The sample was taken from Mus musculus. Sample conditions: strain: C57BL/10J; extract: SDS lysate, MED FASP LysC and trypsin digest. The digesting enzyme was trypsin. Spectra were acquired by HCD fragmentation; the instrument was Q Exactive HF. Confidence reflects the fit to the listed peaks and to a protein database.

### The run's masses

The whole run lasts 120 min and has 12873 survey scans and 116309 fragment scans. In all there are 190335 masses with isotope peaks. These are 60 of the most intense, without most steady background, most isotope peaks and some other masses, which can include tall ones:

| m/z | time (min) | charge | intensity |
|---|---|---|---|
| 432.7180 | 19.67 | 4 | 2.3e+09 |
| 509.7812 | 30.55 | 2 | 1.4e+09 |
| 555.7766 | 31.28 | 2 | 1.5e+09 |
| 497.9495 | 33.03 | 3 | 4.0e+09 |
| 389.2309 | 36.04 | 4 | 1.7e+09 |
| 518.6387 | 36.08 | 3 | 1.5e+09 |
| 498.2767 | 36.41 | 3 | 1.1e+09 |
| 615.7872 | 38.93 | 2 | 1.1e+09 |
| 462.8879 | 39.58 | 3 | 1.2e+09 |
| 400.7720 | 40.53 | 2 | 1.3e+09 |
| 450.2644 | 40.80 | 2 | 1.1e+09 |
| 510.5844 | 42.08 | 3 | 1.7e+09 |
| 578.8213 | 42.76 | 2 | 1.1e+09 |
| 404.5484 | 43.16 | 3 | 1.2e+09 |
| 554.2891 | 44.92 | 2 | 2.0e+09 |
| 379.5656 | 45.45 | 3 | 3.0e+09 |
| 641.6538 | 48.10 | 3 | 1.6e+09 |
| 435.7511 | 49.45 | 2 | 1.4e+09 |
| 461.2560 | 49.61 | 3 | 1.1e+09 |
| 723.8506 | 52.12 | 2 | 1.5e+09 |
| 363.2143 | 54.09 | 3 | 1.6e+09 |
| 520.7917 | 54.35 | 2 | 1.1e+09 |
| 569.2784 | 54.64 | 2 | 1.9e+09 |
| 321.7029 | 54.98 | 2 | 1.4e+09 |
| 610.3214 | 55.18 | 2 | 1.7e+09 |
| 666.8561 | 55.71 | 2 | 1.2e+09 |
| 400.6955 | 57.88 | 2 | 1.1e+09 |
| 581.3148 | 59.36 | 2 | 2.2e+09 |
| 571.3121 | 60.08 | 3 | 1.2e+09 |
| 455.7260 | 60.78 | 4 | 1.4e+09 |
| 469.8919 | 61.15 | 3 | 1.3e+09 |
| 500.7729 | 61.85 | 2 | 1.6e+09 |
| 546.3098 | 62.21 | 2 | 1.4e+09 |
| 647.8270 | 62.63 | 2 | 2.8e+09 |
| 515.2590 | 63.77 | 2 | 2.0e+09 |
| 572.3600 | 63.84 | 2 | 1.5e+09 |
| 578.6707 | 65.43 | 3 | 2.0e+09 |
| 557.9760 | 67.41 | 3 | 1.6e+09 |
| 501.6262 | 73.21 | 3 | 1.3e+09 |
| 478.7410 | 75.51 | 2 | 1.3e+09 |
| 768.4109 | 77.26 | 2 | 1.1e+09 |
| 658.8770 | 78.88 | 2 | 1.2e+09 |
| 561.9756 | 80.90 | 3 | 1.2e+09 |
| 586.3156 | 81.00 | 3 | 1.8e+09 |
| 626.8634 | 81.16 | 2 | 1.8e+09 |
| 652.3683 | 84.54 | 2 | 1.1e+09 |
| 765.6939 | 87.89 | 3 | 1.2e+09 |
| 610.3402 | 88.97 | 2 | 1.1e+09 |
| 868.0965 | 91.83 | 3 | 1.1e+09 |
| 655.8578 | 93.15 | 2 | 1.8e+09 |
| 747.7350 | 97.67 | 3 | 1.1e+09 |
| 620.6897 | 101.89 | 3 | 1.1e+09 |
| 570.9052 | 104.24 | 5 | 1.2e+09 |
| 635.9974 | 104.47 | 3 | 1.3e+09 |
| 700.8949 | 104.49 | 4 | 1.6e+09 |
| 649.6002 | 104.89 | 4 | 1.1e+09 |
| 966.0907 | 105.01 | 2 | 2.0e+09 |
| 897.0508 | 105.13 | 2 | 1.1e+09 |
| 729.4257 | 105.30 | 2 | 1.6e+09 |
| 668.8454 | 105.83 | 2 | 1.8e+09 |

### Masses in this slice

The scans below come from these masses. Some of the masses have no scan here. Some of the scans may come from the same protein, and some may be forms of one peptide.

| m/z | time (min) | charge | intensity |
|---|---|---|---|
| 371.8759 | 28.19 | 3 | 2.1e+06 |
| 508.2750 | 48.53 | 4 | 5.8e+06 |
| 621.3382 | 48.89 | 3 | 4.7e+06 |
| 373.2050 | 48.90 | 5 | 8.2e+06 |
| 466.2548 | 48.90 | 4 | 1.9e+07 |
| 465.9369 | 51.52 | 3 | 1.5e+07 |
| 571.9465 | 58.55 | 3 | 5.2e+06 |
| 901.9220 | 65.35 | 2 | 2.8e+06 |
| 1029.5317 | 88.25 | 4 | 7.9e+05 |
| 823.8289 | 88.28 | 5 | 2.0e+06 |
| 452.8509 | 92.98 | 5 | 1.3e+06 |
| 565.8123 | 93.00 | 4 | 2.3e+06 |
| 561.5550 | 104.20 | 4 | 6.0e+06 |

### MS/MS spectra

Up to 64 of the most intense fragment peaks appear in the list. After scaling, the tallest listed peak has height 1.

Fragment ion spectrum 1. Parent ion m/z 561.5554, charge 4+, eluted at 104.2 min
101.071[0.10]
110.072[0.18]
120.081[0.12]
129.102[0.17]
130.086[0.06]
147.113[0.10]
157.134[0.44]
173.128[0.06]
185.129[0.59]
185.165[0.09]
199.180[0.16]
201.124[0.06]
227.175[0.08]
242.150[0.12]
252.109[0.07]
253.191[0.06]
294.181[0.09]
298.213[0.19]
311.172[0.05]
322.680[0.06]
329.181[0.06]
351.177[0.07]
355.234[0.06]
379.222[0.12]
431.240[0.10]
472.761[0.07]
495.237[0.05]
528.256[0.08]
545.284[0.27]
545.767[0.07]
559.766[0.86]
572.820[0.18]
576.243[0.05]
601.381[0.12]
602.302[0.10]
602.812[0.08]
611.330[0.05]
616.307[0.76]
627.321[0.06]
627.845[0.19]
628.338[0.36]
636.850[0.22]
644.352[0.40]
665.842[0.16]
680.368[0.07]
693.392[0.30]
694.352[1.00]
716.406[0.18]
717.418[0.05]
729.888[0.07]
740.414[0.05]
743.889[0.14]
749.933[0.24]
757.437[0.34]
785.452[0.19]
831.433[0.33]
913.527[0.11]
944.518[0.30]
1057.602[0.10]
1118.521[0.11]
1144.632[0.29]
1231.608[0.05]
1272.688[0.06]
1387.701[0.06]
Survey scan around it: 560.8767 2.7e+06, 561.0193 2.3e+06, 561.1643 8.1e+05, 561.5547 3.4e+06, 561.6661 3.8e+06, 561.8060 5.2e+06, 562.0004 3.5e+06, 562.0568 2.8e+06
Annotation: 101.071 = imm(Q), 110.072 = imm(H), 120.081 = imm(F), 129.102 = y1-18, 130.086 = y1-17, 147.113 = y1, 252.109 = int. NH, 294.181 = y2, 322.680 = y5^2+, 351.177 = int. VNH, 379.222 = y6^2+, 431.240 = y3, 528.256 = y4-17, 545.284 = y4, 559.766 = b10^2+, 576.243 = b5, 616.307 = b11^2+, 627.321 = y5-17, 644.352 = y5, 665.842 = b12^2+, 694.352 = b13^2+, 740.414 = y6-17, 743.889 = b14^2+, 757.437 = y6, 913.527 = y8, 1118.521 = b10, 1231.608 = b11, 1387.701 = b13
Likeliest peptide: [-17.0265]-QPTHESRIGELVGVLVNHFK
Confidence: secure
Could also be: n/a

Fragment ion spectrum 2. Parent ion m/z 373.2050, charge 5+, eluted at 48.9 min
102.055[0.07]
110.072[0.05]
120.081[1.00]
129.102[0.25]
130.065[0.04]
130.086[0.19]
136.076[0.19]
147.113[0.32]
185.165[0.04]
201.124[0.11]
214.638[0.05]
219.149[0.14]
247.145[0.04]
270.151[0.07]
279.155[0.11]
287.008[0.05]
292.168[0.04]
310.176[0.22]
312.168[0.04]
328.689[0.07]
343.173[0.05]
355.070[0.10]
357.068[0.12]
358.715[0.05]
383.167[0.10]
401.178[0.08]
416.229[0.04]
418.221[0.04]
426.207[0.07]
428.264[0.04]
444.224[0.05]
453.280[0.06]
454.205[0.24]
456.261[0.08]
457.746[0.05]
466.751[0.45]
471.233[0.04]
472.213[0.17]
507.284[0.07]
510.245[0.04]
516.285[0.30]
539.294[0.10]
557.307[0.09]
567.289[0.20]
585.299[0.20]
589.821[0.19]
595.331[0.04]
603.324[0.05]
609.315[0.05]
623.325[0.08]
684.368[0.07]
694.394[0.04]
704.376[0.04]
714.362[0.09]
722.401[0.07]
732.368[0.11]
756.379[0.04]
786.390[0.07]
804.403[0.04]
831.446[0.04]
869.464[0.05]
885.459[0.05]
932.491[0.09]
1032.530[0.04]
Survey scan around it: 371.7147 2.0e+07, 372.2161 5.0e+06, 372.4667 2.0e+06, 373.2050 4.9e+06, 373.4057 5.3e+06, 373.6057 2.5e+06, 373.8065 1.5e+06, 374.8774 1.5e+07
Annotation: 102.055 = imm(E), 110.072 = imm(H), 120.081 = imm(F), 129.102 = y1-18, 130.086 = y1-17, 136.076 = imm(Y), 147.113 = y1, 201.124 = a2, 219.149 = int. FV-28, 247.145 = int. FV, 292.168 = y2-18, 310.176 = y2, 343.173 = int. DRA, 358.715 = y5^2+, 383.167 = int. EDR-18, 401.178 = int. EDR, 456.261 = int. DRAI, 457.746 = y7-18^2+, 466.751 = y7^2+, 472.213 = int. EDRA, 510.245 = int. TDRH, 516.285 = b9^2+, 589.821 = y9^2+, 684.368 = b6, 831.446 = b7, 932.491 = y7
Likeliest peptide: VEDRAIFVTDRHLYK
Confidence: secure
Could also be: n/a

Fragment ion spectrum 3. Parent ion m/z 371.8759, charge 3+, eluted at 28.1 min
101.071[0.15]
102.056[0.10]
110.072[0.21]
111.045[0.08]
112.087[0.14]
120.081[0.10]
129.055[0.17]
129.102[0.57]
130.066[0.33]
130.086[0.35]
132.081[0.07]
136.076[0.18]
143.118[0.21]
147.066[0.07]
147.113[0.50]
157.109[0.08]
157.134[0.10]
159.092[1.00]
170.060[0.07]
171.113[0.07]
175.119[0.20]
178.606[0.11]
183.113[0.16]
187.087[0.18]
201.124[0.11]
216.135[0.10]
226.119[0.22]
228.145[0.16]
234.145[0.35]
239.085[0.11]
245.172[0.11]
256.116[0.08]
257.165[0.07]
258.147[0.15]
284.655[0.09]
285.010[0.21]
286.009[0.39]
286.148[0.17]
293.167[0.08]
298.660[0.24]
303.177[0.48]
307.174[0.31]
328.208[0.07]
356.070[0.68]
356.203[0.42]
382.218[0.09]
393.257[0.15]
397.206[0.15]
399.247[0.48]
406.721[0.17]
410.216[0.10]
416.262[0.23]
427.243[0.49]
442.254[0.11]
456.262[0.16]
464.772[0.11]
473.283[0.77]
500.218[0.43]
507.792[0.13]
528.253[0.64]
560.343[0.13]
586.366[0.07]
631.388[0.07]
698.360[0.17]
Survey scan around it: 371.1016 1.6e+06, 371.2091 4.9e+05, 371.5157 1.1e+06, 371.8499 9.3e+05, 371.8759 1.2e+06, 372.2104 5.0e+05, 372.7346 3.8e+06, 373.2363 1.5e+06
Annotation: 101.071 = imm(Q), 112.087 = imm(R-17), 157.109 = y1-18, 175.119 = y1, 256.116 = b5-17^2+, 258.147 = y7^3+, 286.148 = y2-17, 303.177 = y2, 356.203 = int. QRA, 416.262 = y3, 456.262 = y4-17, 464.772 = y8^2+, 473.283 = y4, 528.253 = b5, 586.366 = y5, 698.360 = b7
Likeliest peptide: GQRADLGLQR
Confidence: secure
Could also be: n/a

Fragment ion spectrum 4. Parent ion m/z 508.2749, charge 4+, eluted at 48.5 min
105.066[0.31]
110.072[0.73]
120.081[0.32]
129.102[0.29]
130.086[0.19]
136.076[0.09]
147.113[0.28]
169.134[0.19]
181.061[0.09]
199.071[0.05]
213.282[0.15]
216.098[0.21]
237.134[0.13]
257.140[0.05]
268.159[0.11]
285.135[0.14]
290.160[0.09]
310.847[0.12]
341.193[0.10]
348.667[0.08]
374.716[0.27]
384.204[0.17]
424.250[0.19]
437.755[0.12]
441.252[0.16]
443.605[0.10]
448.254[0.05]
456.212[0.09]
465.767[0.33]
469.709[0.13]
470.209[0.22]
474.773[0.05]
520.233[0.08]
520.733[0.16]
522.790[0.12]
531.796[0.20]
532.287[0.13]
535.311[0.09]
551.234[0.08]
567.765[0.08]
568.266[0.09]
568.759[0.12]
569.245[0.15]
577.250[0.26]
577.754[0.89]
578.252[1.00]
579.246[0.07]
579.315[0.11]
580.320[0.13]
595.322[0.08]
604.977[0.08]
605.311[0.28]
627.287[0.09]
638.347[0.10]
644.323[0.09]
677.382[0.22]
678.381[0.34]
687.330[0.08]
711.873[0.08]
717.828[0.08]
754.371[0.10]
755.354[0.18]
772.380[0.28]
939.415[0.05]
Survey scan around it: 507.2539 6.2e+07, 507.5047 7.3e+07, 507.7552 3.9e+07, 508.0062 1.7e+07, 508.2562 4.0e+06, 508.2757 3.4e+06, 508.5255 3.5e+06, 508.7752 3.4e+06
Annotation: 110.072 = imm(H), 129.102 = y1-18, 130.086 = y1-17, 147.113 = y1, 268.159 = b4^2+, 341.193 = y3, 374.716 = b6^2+, 424.250 = b7^2+, 465.767 = b8-18^2+, 474.773 = b8^2+, 522.790 = b9-18^2+, 531.796 = b9^2+, 535.311 = b4, 580.320 = b10^2+, 627.287 = y6-17, 644.323 = y6, 754.371 = y7-18, 755.354 = y7-17, 772.380 = y7
Likeliest peptide: RHLQVNVTNPVQCSLHGK
Confidence: secure
Could also be: n/a

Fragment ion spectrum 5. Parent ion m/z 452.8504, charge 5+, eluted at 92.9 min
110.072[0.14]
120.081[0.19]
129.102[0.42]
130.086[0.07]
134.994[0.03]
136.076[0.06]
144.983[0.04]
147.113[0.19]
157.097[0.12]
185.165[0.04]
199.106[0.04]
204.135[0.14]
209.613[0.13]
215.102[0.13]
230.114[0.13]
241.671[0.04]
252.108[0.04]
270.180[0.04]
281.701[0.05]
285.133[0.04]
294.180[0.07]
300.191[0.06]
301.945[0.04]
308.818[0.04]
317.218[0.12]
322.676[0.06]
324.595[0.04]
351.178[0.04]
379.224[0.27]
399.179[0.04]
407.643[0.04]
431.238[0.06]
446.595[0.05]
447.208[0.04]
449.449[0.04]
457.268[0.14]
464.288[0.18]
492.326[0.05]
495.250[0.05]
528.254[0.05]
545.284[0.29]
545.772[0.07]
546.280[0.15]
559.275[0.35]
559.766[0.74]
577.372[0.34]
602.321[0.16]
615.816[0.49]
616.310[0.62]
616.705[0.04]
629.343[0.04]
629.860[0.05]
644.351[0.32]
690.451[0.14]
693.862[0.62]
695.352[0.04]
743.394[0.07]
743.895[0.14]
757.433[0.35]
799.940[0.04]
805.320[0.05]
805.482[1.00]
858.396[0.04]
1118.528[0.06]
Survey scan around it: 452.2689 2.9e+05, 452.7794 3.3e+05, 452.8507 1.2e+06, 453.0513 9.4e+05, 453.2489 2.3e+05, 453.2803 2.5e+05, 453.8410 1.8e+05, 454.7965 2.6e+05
Compared with scan 1, the neutral mass is about 17.02 Da heavier. Recurring here: scan 1's y1, y2, y3, y4, y5, y5^2+, y6 and y6^2+.
Annotation: 110.072 = imm(H), 120.081 = imm(F), 129.102 = y1-18, 130.086 = y1-17, 147.113 = y1, 157.097 = int. VG, 199.106 = int. PT, 252.108 = int. NH, 270.180 = int. LVG, 285.133 = int. HF, 294.180 = y2, 322.676 = y5^2+, 351.178 = int. VNH, 379.224 = y6^2+, 399.179 = int. NHF, 431.238 = y3, 449.449 = prec-17^5+, 457.268 = y8^2+, 495.250 = b9-17^2+, 528.254 = y4-17, 545.284 = y4, 559.275 = b10-18^2+, 559.766 = b10-17^2+, 615.816 = b11-18^2+, 616.310 = b11-17^2+, 644.351 = y5, 693.862 = b13-18^2+, 743.394 = b14-18^2+, 743.895 = b14-17^2+, 757.433 = y6, 799.940 = b15-18^2+, 1118.528 = b10-17
Likeliest peptide: QPTHESRIGELVGVLVNHFK
Confidence: probable
Could also be: n/a
Apparently also in the isolation window: VDLLFLGK, 2+, precursor 452.78. Ions: 204.135 = y2, 215.102 = b2, 317.218 = y3, 464.288 = y4, 577.372 = y5, 690.451 = y6, 805.482 = y7

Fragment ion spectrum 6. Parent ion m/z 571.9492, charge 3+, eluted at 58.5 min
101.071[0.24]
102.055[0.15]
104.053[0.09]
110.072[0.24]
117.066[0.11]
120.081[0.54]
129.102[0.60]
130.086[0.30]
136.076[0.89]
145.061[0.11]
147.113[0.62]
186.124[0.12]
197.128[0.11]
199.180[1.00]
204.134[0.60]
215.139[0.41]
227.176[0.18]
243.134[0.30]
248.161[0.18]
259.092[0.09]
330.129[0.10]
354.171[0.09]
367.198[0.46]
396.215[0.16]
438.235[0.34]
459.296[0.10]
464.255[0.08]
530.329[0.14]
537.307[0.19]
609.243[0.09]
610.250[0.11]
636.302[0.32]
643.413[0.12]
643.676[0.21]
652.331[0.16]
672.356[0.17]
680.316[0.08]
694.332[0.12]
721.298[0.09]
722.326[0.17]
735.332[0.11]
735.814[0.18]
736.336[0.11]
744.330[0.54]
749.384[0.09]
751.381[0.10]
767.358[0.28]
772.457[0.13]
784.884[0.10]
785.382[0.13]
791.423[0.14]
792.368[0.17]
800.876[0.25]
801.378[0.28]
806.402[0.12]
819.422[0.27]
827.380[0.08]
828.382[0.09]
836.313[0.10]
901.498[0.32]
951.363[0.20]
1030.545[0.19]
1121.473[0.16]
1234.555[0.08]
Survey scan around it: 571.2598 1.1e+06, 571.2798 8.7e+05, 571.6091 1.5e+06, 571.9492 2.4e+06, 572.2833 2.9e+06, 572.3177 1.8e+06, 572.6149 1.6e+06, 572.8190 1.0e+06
Annotation: 101.071 = imm(Q), 102.055 = imm(E), 120.081 = imm(F), 129.102 = y1-18, 130.086 = y1-17, 136.076 = imm(Y), 147.113 = y1, 186.124 = y2-18, 199.180 = a2, 204.134 = y2, 215.139 = int. IE-28, 227.176 = b2, 243.134 = int. IE, 330.129 = int. DDV, 367.198 = y3, 438.235 = y4, 537.307 = y5, 652.331 = y6, 672.356 = b6, 735.332 = y13-18^2+, 735.814 = y13-17^2+, 744.330 = y13^2+, 767.358 = y7, 791.423 = a7, 792.368 = y14-17^2+, 800.876 = y14^2+, 801.378 = y14^2+ isotope, 819.422 = b7
Likeliest peptide: LIERCGFQDDVAYGK
Confidence: secure
Could also be: n/a

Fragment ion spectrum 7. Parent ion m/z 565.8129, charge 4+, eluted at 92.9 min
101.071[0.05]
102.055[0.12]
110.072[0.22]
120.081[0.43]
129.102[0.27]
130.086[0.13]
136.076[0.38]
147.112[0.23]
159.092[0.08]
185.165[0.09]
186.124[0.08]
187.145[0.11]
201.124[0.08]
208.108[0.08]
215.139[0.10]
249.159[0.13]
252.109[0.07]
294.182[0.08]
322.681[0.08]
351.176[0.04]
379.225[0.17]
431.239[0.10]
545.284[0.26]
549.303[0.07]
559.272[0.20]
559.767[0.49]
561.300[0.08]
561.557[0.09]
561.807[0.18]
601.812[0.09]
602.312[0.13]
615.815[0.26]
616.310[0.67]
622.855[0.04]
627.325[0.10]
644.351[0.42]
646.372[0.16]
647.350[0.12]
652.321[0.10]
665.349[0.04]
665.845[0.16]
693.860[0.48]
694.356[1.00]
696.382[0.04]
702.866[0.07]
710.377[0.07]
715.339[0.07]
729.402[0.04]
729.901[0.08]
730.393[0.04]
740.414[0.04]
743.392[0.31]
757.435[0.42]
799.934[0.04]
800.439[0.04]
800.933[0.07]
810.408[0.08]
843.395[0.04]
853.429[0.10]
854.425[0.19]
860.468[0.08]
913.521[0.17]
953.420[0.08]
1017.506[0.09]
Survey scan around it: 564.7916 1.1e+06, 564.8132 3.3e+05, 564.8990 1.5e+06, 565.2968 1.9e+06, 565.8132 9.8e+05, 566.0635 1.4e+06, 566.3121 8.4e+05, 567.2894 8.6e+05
The same neutral mass as scan 5, at another charge and at about the same time. Recurring here: that scan's y1, y2, y3, y4, y5, y5^2+, y6 and y6^2+.
Annotation: 101.071 = a1, 102.055 = imm(E), 110.072 = imm(H), 120.081 = imm(F), 129.102 = y1-18, 130.086 = y1-17, 147.112 = y1, 208.108 = b2-18, 252.109 = int. NH, 294.182 = y2, 322.681 = y5^2+, 351.176 = int. VNH, 379.225 = y6^2+, 431.239 = y3, 545.284 = y4, 559.272 = b10-18^2+, 559.767 = b10-17^2+, 561.300 = prec-18^4+, 561.557 = prec-17^4+, 561.807 = prec-17^4+ isotope, 615.815 = b11-18^2+, 616.310 = b11-17^2+, 627.325 = y5-17, 644.351 = y5, 665.349 = b12-18^2+, 665.845 = b12-17^2+, 693.860 = b13-18^2+, 694.356 = b13-17^2+, 702.866 = b13^2+, 740.414 = y6-17, 743.392 = b14-18^2+, 757.435 = y6, 799.934 = b15-18^2+, 800.439 = b15-17^2+, 913.521 = y8
Likeliest peptide: QPTHESRIGELVGVLVNHFK
Confidence: probable
Could also be: n/a

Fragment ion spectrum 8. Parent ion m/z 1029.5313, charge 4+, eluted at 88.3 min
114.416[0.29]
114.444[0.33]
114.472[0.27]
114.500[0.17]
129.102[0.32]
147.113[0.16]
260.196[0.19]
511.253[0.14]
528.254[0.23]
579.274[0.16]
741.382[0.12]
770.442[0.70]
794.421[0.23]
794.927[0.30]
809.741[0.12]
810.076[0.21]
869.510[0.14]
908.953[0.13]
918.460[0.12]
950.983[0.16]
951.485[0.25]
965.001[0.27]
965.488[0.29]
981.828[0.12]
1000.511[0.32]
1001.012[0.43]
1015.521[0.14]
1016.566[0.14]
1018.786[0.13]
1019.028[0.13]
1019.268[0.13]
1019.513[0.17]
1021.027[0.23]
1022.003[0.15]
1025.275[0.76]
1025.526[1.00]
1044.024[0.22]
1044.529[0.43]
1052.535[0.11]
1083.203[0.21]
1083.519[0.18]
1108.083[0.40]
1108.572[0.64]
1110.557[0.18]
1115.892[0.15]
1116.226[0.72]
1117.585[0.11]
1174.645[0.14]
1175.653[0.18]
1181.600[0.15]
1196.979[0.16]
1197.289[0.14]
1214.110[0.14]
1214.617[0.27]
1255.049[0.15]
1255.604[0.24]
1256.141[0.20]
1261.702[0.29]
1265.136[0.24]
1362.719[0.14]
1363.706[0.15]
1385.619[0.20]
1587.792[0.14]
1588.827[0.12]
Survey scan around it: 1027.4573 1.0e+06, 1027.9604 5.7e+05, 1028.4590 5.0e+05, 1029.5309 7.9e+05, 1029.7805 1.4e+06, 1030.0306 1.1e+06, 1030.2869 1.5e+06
Annotation: 129.102 = y1-18, 147.113 = y1, 260.196 = y2, 511.253 = int. PVANE, 528.254 = b5, 741.382 = b13^2+, 770.442 = y7, 794.421 = y15^2+, 794.927 = y15^2+ isotope, 809.741 = b22^3+, 810.076 = b22^3+ isotope, 869.510 = y8, 918.460 = b25^3+, 950.983 = y18^2+, 951.485 = y18^2+ isotope, 965.001 = b17^2+, 1000.511 = b18^2+, 1001.012 = b18^2+ isotope, 1016.566 = y9, 1025.275 = prec-17^4+, 1025.526 = prec-17^4+ isotope, 1044.024 = b19^2+, 1044.529 = b19^2+ isotope, 1108.083 = b20^2+, 1115.892 = b31^3+, 1174.645 = y11, 1175.653 = y11 isotope, 1214.110 = b22^2+, 1214.617 = b22^2+ isotope, 1256.141 = b23-17^2+, 1362.719 = y13, 1588.827 = y29^2+
Likeliest peptide: GQRADLGLQRAWEGNYLASKPDTPQTSGTFVPVANELK
Confidence: probable
Could also be: n/a

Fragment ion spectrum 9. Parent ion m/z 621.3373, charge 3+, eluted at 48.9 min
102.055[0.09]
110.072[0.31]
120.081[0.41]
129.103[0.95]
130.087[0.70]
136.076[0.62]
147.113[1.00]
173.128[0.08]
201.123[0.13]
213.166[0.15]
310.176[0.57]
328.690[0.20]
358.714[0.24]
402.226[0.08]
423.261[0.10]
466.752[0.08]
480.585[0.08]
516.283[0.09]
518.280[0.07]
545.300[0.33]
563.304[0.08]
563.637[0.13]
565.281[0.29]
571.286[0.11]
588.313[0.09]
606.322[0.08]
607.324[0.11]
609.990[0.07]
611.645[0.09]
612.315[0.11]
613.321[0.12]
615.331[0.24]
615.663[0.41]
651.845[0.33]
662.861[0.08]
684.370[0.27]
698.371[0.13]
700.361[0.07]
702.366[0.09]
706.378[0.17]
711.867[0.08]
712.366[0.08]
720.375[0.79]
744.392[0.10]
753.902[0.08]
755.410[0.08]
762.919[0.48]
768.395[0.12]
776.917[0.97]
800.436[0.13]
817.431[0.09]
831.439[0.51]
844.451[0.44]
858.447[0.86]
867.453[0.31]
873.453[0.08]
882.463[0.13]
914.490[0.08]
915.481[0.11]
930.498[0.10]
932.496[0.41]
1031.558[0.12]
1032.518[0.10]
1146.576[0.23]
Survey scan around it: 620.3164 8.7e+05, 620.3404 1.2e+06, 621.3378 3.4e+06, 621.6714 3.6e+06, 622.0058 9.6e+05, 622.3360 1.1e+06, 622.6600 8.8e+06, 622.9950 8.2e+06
Same neutral mass as scan 2, at another charge and at about the same time. The peaks in common include scan 2's b6, b7, b9^2+, y1, y2, y5^2+, y7 and y7^2+.
Annotation: 102.055 = imm(E), 110.072 = imm(H), 120.081 = imm(F), 129.103 = y1-18, 130.087 = y1-17, 136.076 = imm(Y), 147.113 = y1, 201.123 = a2, 310.176 = y2, 358.714 = y5^2+, 423.261 = y3, 466.752 = y7^2+, 516.283 = b9^2+, 545.300 = y13^3+, 565.281 = b10-17^2+, 571.286 = b5, 588.313 = y14^3+, 615.331 = prec-18^3+, 615.663 = prec-17^3+, 651.845 = b11^2+, 684.370 = b6, 711.867 = b12-17^2+, 712.366 = b12-17^2+ isotope, 720.375 = b12^2+, 776.917 = b13^2+, 831.439 = b7, 858.447 = b14^2+, 873.453 = y14-17^2+, 914.490 = y7-18, 930.498 = b8, 932.496 = y7, 1031.558 = b9, 1146.576 = b10
Likeliest peptide: VEDRAIFVTDRHLYK
Confidence: secure
Could also be: n/a

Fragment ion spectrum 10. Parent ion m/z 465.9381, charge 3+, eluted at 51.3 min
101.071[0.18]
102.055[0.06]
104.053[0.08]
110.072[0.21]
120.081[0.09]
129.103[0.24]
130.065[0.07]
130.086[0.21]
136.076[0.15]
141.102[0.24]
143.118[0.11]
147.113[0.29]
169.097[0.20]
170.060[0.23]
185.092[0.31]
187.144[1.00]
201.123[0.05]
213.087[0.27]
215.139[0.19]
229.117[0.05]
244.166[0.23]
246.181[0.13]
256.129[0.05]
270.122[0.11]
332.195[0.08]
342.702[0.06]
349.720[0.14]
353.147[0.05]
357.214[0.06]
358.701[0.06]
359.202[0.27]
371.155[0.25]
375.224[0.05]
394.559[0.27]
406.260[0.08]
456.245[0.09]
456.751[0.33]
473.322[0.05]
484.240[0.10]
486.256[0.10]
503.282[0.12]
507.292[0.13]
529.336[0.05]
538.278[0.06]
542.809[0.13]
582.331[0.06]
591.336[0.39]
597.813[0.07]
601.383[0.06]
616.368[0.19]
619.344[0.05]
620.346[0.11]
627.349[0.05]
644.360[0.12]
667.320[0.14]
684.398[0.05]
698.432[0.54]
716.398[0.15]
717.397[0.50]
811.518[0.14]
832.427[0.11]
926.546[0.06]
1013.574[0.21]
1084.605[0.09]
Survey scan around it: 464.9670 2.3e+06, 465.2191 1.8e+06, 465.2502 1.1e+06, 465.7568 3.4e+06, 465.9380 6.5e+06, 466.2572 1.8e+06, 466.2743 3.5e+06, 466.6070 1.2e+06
Annotation: 101.071 = imm(Q), 129.103 = y1-18, 130.086 = y1-17, 147.113 = y1, 187.144 = a2, 201.123 = y2-17, 215.139 = b2, 256.129 = int. PAS, 349.720 = y6^2+, 371.155 = int. PASD, 394.559 = y11^3+, 406.260 = y7^2+, 473.322 = y4, 484.240 = int. PASDL, 507.292 = y9^2+, 542.809 = y10^2+, 582.331 = y11-18^2+, 591.336 = y11^2+, 601.383 = y5, 698.432 = y6, 811.518 = y7, 926.546 = y8, 1013.574 = y9, 1084.605 = y10
Likeliest peptide: TIPASDLPQVRAK
Confidence: secure
Could also be: n/a

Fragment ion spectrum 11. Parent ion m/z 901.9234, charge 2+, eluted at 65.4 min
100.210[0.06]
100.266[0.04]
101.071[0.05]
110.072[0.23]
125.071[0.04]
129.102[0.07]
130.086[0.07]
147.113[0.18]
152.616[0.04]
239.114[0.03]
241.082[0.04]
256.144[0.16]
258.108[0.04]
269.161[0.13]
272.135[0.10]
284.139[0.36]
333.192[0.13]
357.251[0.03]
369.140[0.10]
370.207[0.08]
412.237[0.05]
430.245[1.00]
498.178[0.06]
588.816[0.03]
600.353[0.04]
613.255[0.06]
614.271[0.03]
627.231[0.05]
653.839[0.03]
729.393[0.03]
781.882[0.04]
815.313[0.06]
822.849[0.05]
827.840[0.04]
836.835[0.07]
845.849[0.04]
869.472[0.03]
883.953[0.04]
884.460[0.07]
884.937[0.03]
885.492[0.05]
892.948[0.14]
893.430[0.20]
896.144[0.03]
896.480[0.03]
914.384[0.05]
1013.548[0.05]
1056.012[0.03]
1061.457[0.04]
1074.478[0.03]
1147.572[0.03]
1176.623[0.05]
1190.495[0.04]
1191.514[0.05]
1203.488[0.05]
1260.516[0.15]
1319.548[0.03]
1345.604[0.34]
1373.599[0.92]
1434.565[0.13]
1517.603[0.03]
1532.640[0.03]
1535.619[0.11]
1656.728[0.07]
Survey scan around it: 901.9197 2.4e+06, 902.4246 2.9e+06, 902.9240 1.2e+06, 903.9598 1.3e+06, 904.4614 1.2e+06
Annotation: 101.071 = imm(Q), 129.102 = y1-18, 130.086 = y1-17, 147.113 = y1, 241.082 = b2, 256.144 = int. PW-28, 258.108 = int. EQ, 284.139 = int. PW, 333.192 = y2, 369.140 = b3, 412.237 = y3-18, 430.245 = y3, 498.178 = b4, 588.816 = y9^2+, 600.353 = y5, 627.231 = b5, 729.393 = y6, 781.882 = y12^2+, 885.492 = y7, 1013.548 = y8, 1176.623 = y9, 1203.488 = b9, 1260.516 = b10, 1345.604 = a11, 1373.599 = b11, 1656.728 = b13
Likeliest peptide: [-17.0265]-QEQEEYQREGIPWK
Confidence: secure
Could also be: n/a

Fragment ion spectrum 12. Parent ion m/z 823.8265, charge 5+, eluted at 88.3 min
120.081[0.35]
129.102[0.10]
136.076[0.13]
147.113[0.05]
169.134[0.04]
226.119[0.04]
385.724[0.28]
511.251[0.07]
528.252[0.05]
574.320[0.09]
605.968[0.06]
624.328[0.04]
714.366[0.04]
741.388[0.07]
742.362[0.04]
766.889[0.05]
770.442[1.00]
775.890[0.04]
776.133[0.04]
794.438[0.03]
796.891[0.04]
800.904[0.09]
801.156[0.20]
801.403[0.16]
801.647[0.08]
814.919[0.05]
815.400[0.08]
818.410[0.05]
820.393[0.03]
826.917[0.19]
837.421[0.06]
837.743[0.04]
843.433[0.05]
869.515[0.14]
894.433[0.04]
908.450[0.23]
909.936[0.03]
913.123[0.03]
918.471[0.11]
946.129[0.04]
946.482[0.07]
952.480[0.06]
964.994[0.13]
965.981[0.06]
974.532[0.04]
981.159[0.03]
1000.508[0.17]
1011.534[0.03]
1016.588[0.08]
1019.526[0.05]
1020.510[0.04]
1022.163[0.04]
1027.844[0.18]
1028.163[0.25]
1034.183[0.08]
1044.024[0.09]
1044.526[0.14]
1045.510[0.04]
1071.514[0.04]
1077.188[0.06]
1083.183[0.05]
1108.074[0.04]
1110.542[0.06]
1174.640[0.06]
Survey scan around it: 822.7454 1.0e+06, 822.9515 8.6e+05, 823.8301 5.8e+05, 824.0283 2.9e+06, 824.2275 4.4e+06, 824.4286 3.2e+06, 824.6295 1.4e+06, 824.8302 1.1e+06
The same neutral mass as scan 8, at another charge and at about the same time. The peaks in common include scan 8's b19^2+, b20^2+, b25^3+, y1, y7, y8, y9 and y11.
Annotation: 120.081 = imm(F), 129.102 = y1-18, 136.076 = imm(Y), 147.113 = y1, 226.119 = int. PQ, 385.724 = y7^2+, 511.251 = int. PVANE, 528.252 = b5, 574.320 = y5, 605.968 = b16^3+, 741.388 = b13^2+, 770.442 = y7, 818.410 = b15-17^2+, 826.917 = b15^2+, 843.433 = b23^3+, 869.515 = y8, 908.450 = b16^2+, 918.471 = b25^3+, 964.994 = b17^2+, 981.159 = b27^3+, 1000.508 = b18^2+, 1016.588 = y9, 1044.024 = b19^2+, 1044.526 = b19^2+ isotope, 1108.074 = b20^2+, 1174.640 = y11
Likeliest peptide: GQRADLGLQRAWEGNYLASKPDTPQTSGTFVPVANELK
Confidence: probable
Could also be: n/a

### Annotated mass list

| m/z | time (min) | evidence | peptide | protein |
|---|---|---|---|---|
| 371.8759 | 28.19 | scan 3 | GQRADLGLQR | Myo1d |
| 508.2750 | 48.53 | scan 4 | RHLQVNVTNPVQCSLHGK | Myo1d |
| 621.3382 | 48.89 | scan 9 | VEDRAIFVTDRHLYK | Myo1d |
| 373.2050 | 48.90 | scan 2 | VEDRAIFVTDRHLYK | Myo1d |
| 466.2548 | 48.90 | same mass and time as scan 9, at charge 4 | VEDRAIFVTDRHLYK | Myo1d |
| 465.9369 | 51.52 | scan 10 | TIPASDLPQVRAK | Myo1d |
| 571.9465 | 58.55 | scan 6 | LIERCGFQDDVAYGK | Myo1d |
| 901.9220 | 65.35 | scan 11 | [-17.0265]-QEQEEYQREGIPWK | Myo1d |
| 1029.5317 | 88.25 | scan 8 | GQRADLGLQRAWEGNYLASKPDTPQTSGTFVPVANELK | Myo1d |
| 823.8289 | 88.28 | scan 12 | GQRADLGLQRAWEGNYLASKPDTPQTSGTFVPVANELK | Myo1d |
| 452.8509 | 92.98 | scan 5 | QPTHESRIGELVGVLVNHFK | Myo1d |
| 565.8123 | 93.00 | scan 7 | QPTHESRIGELVGVLVNHFK | Myo1d |
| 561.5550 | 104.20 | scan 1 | [-17.0265]-QPTHESRIGELVGVLVNHFK | Myo1d |

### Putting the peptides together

- Scans 1, 2, 3, 4, 5, 6, 7, 8, 9, 10, 11 and 12: 8 peptides of Unconventional myosin-Id (Myo1d, Q5SYD0). These scans cover residues 418-431, 662-676, 791-803, 812-849, 872-886, 935-954 and 958-975 of its 1006 residues.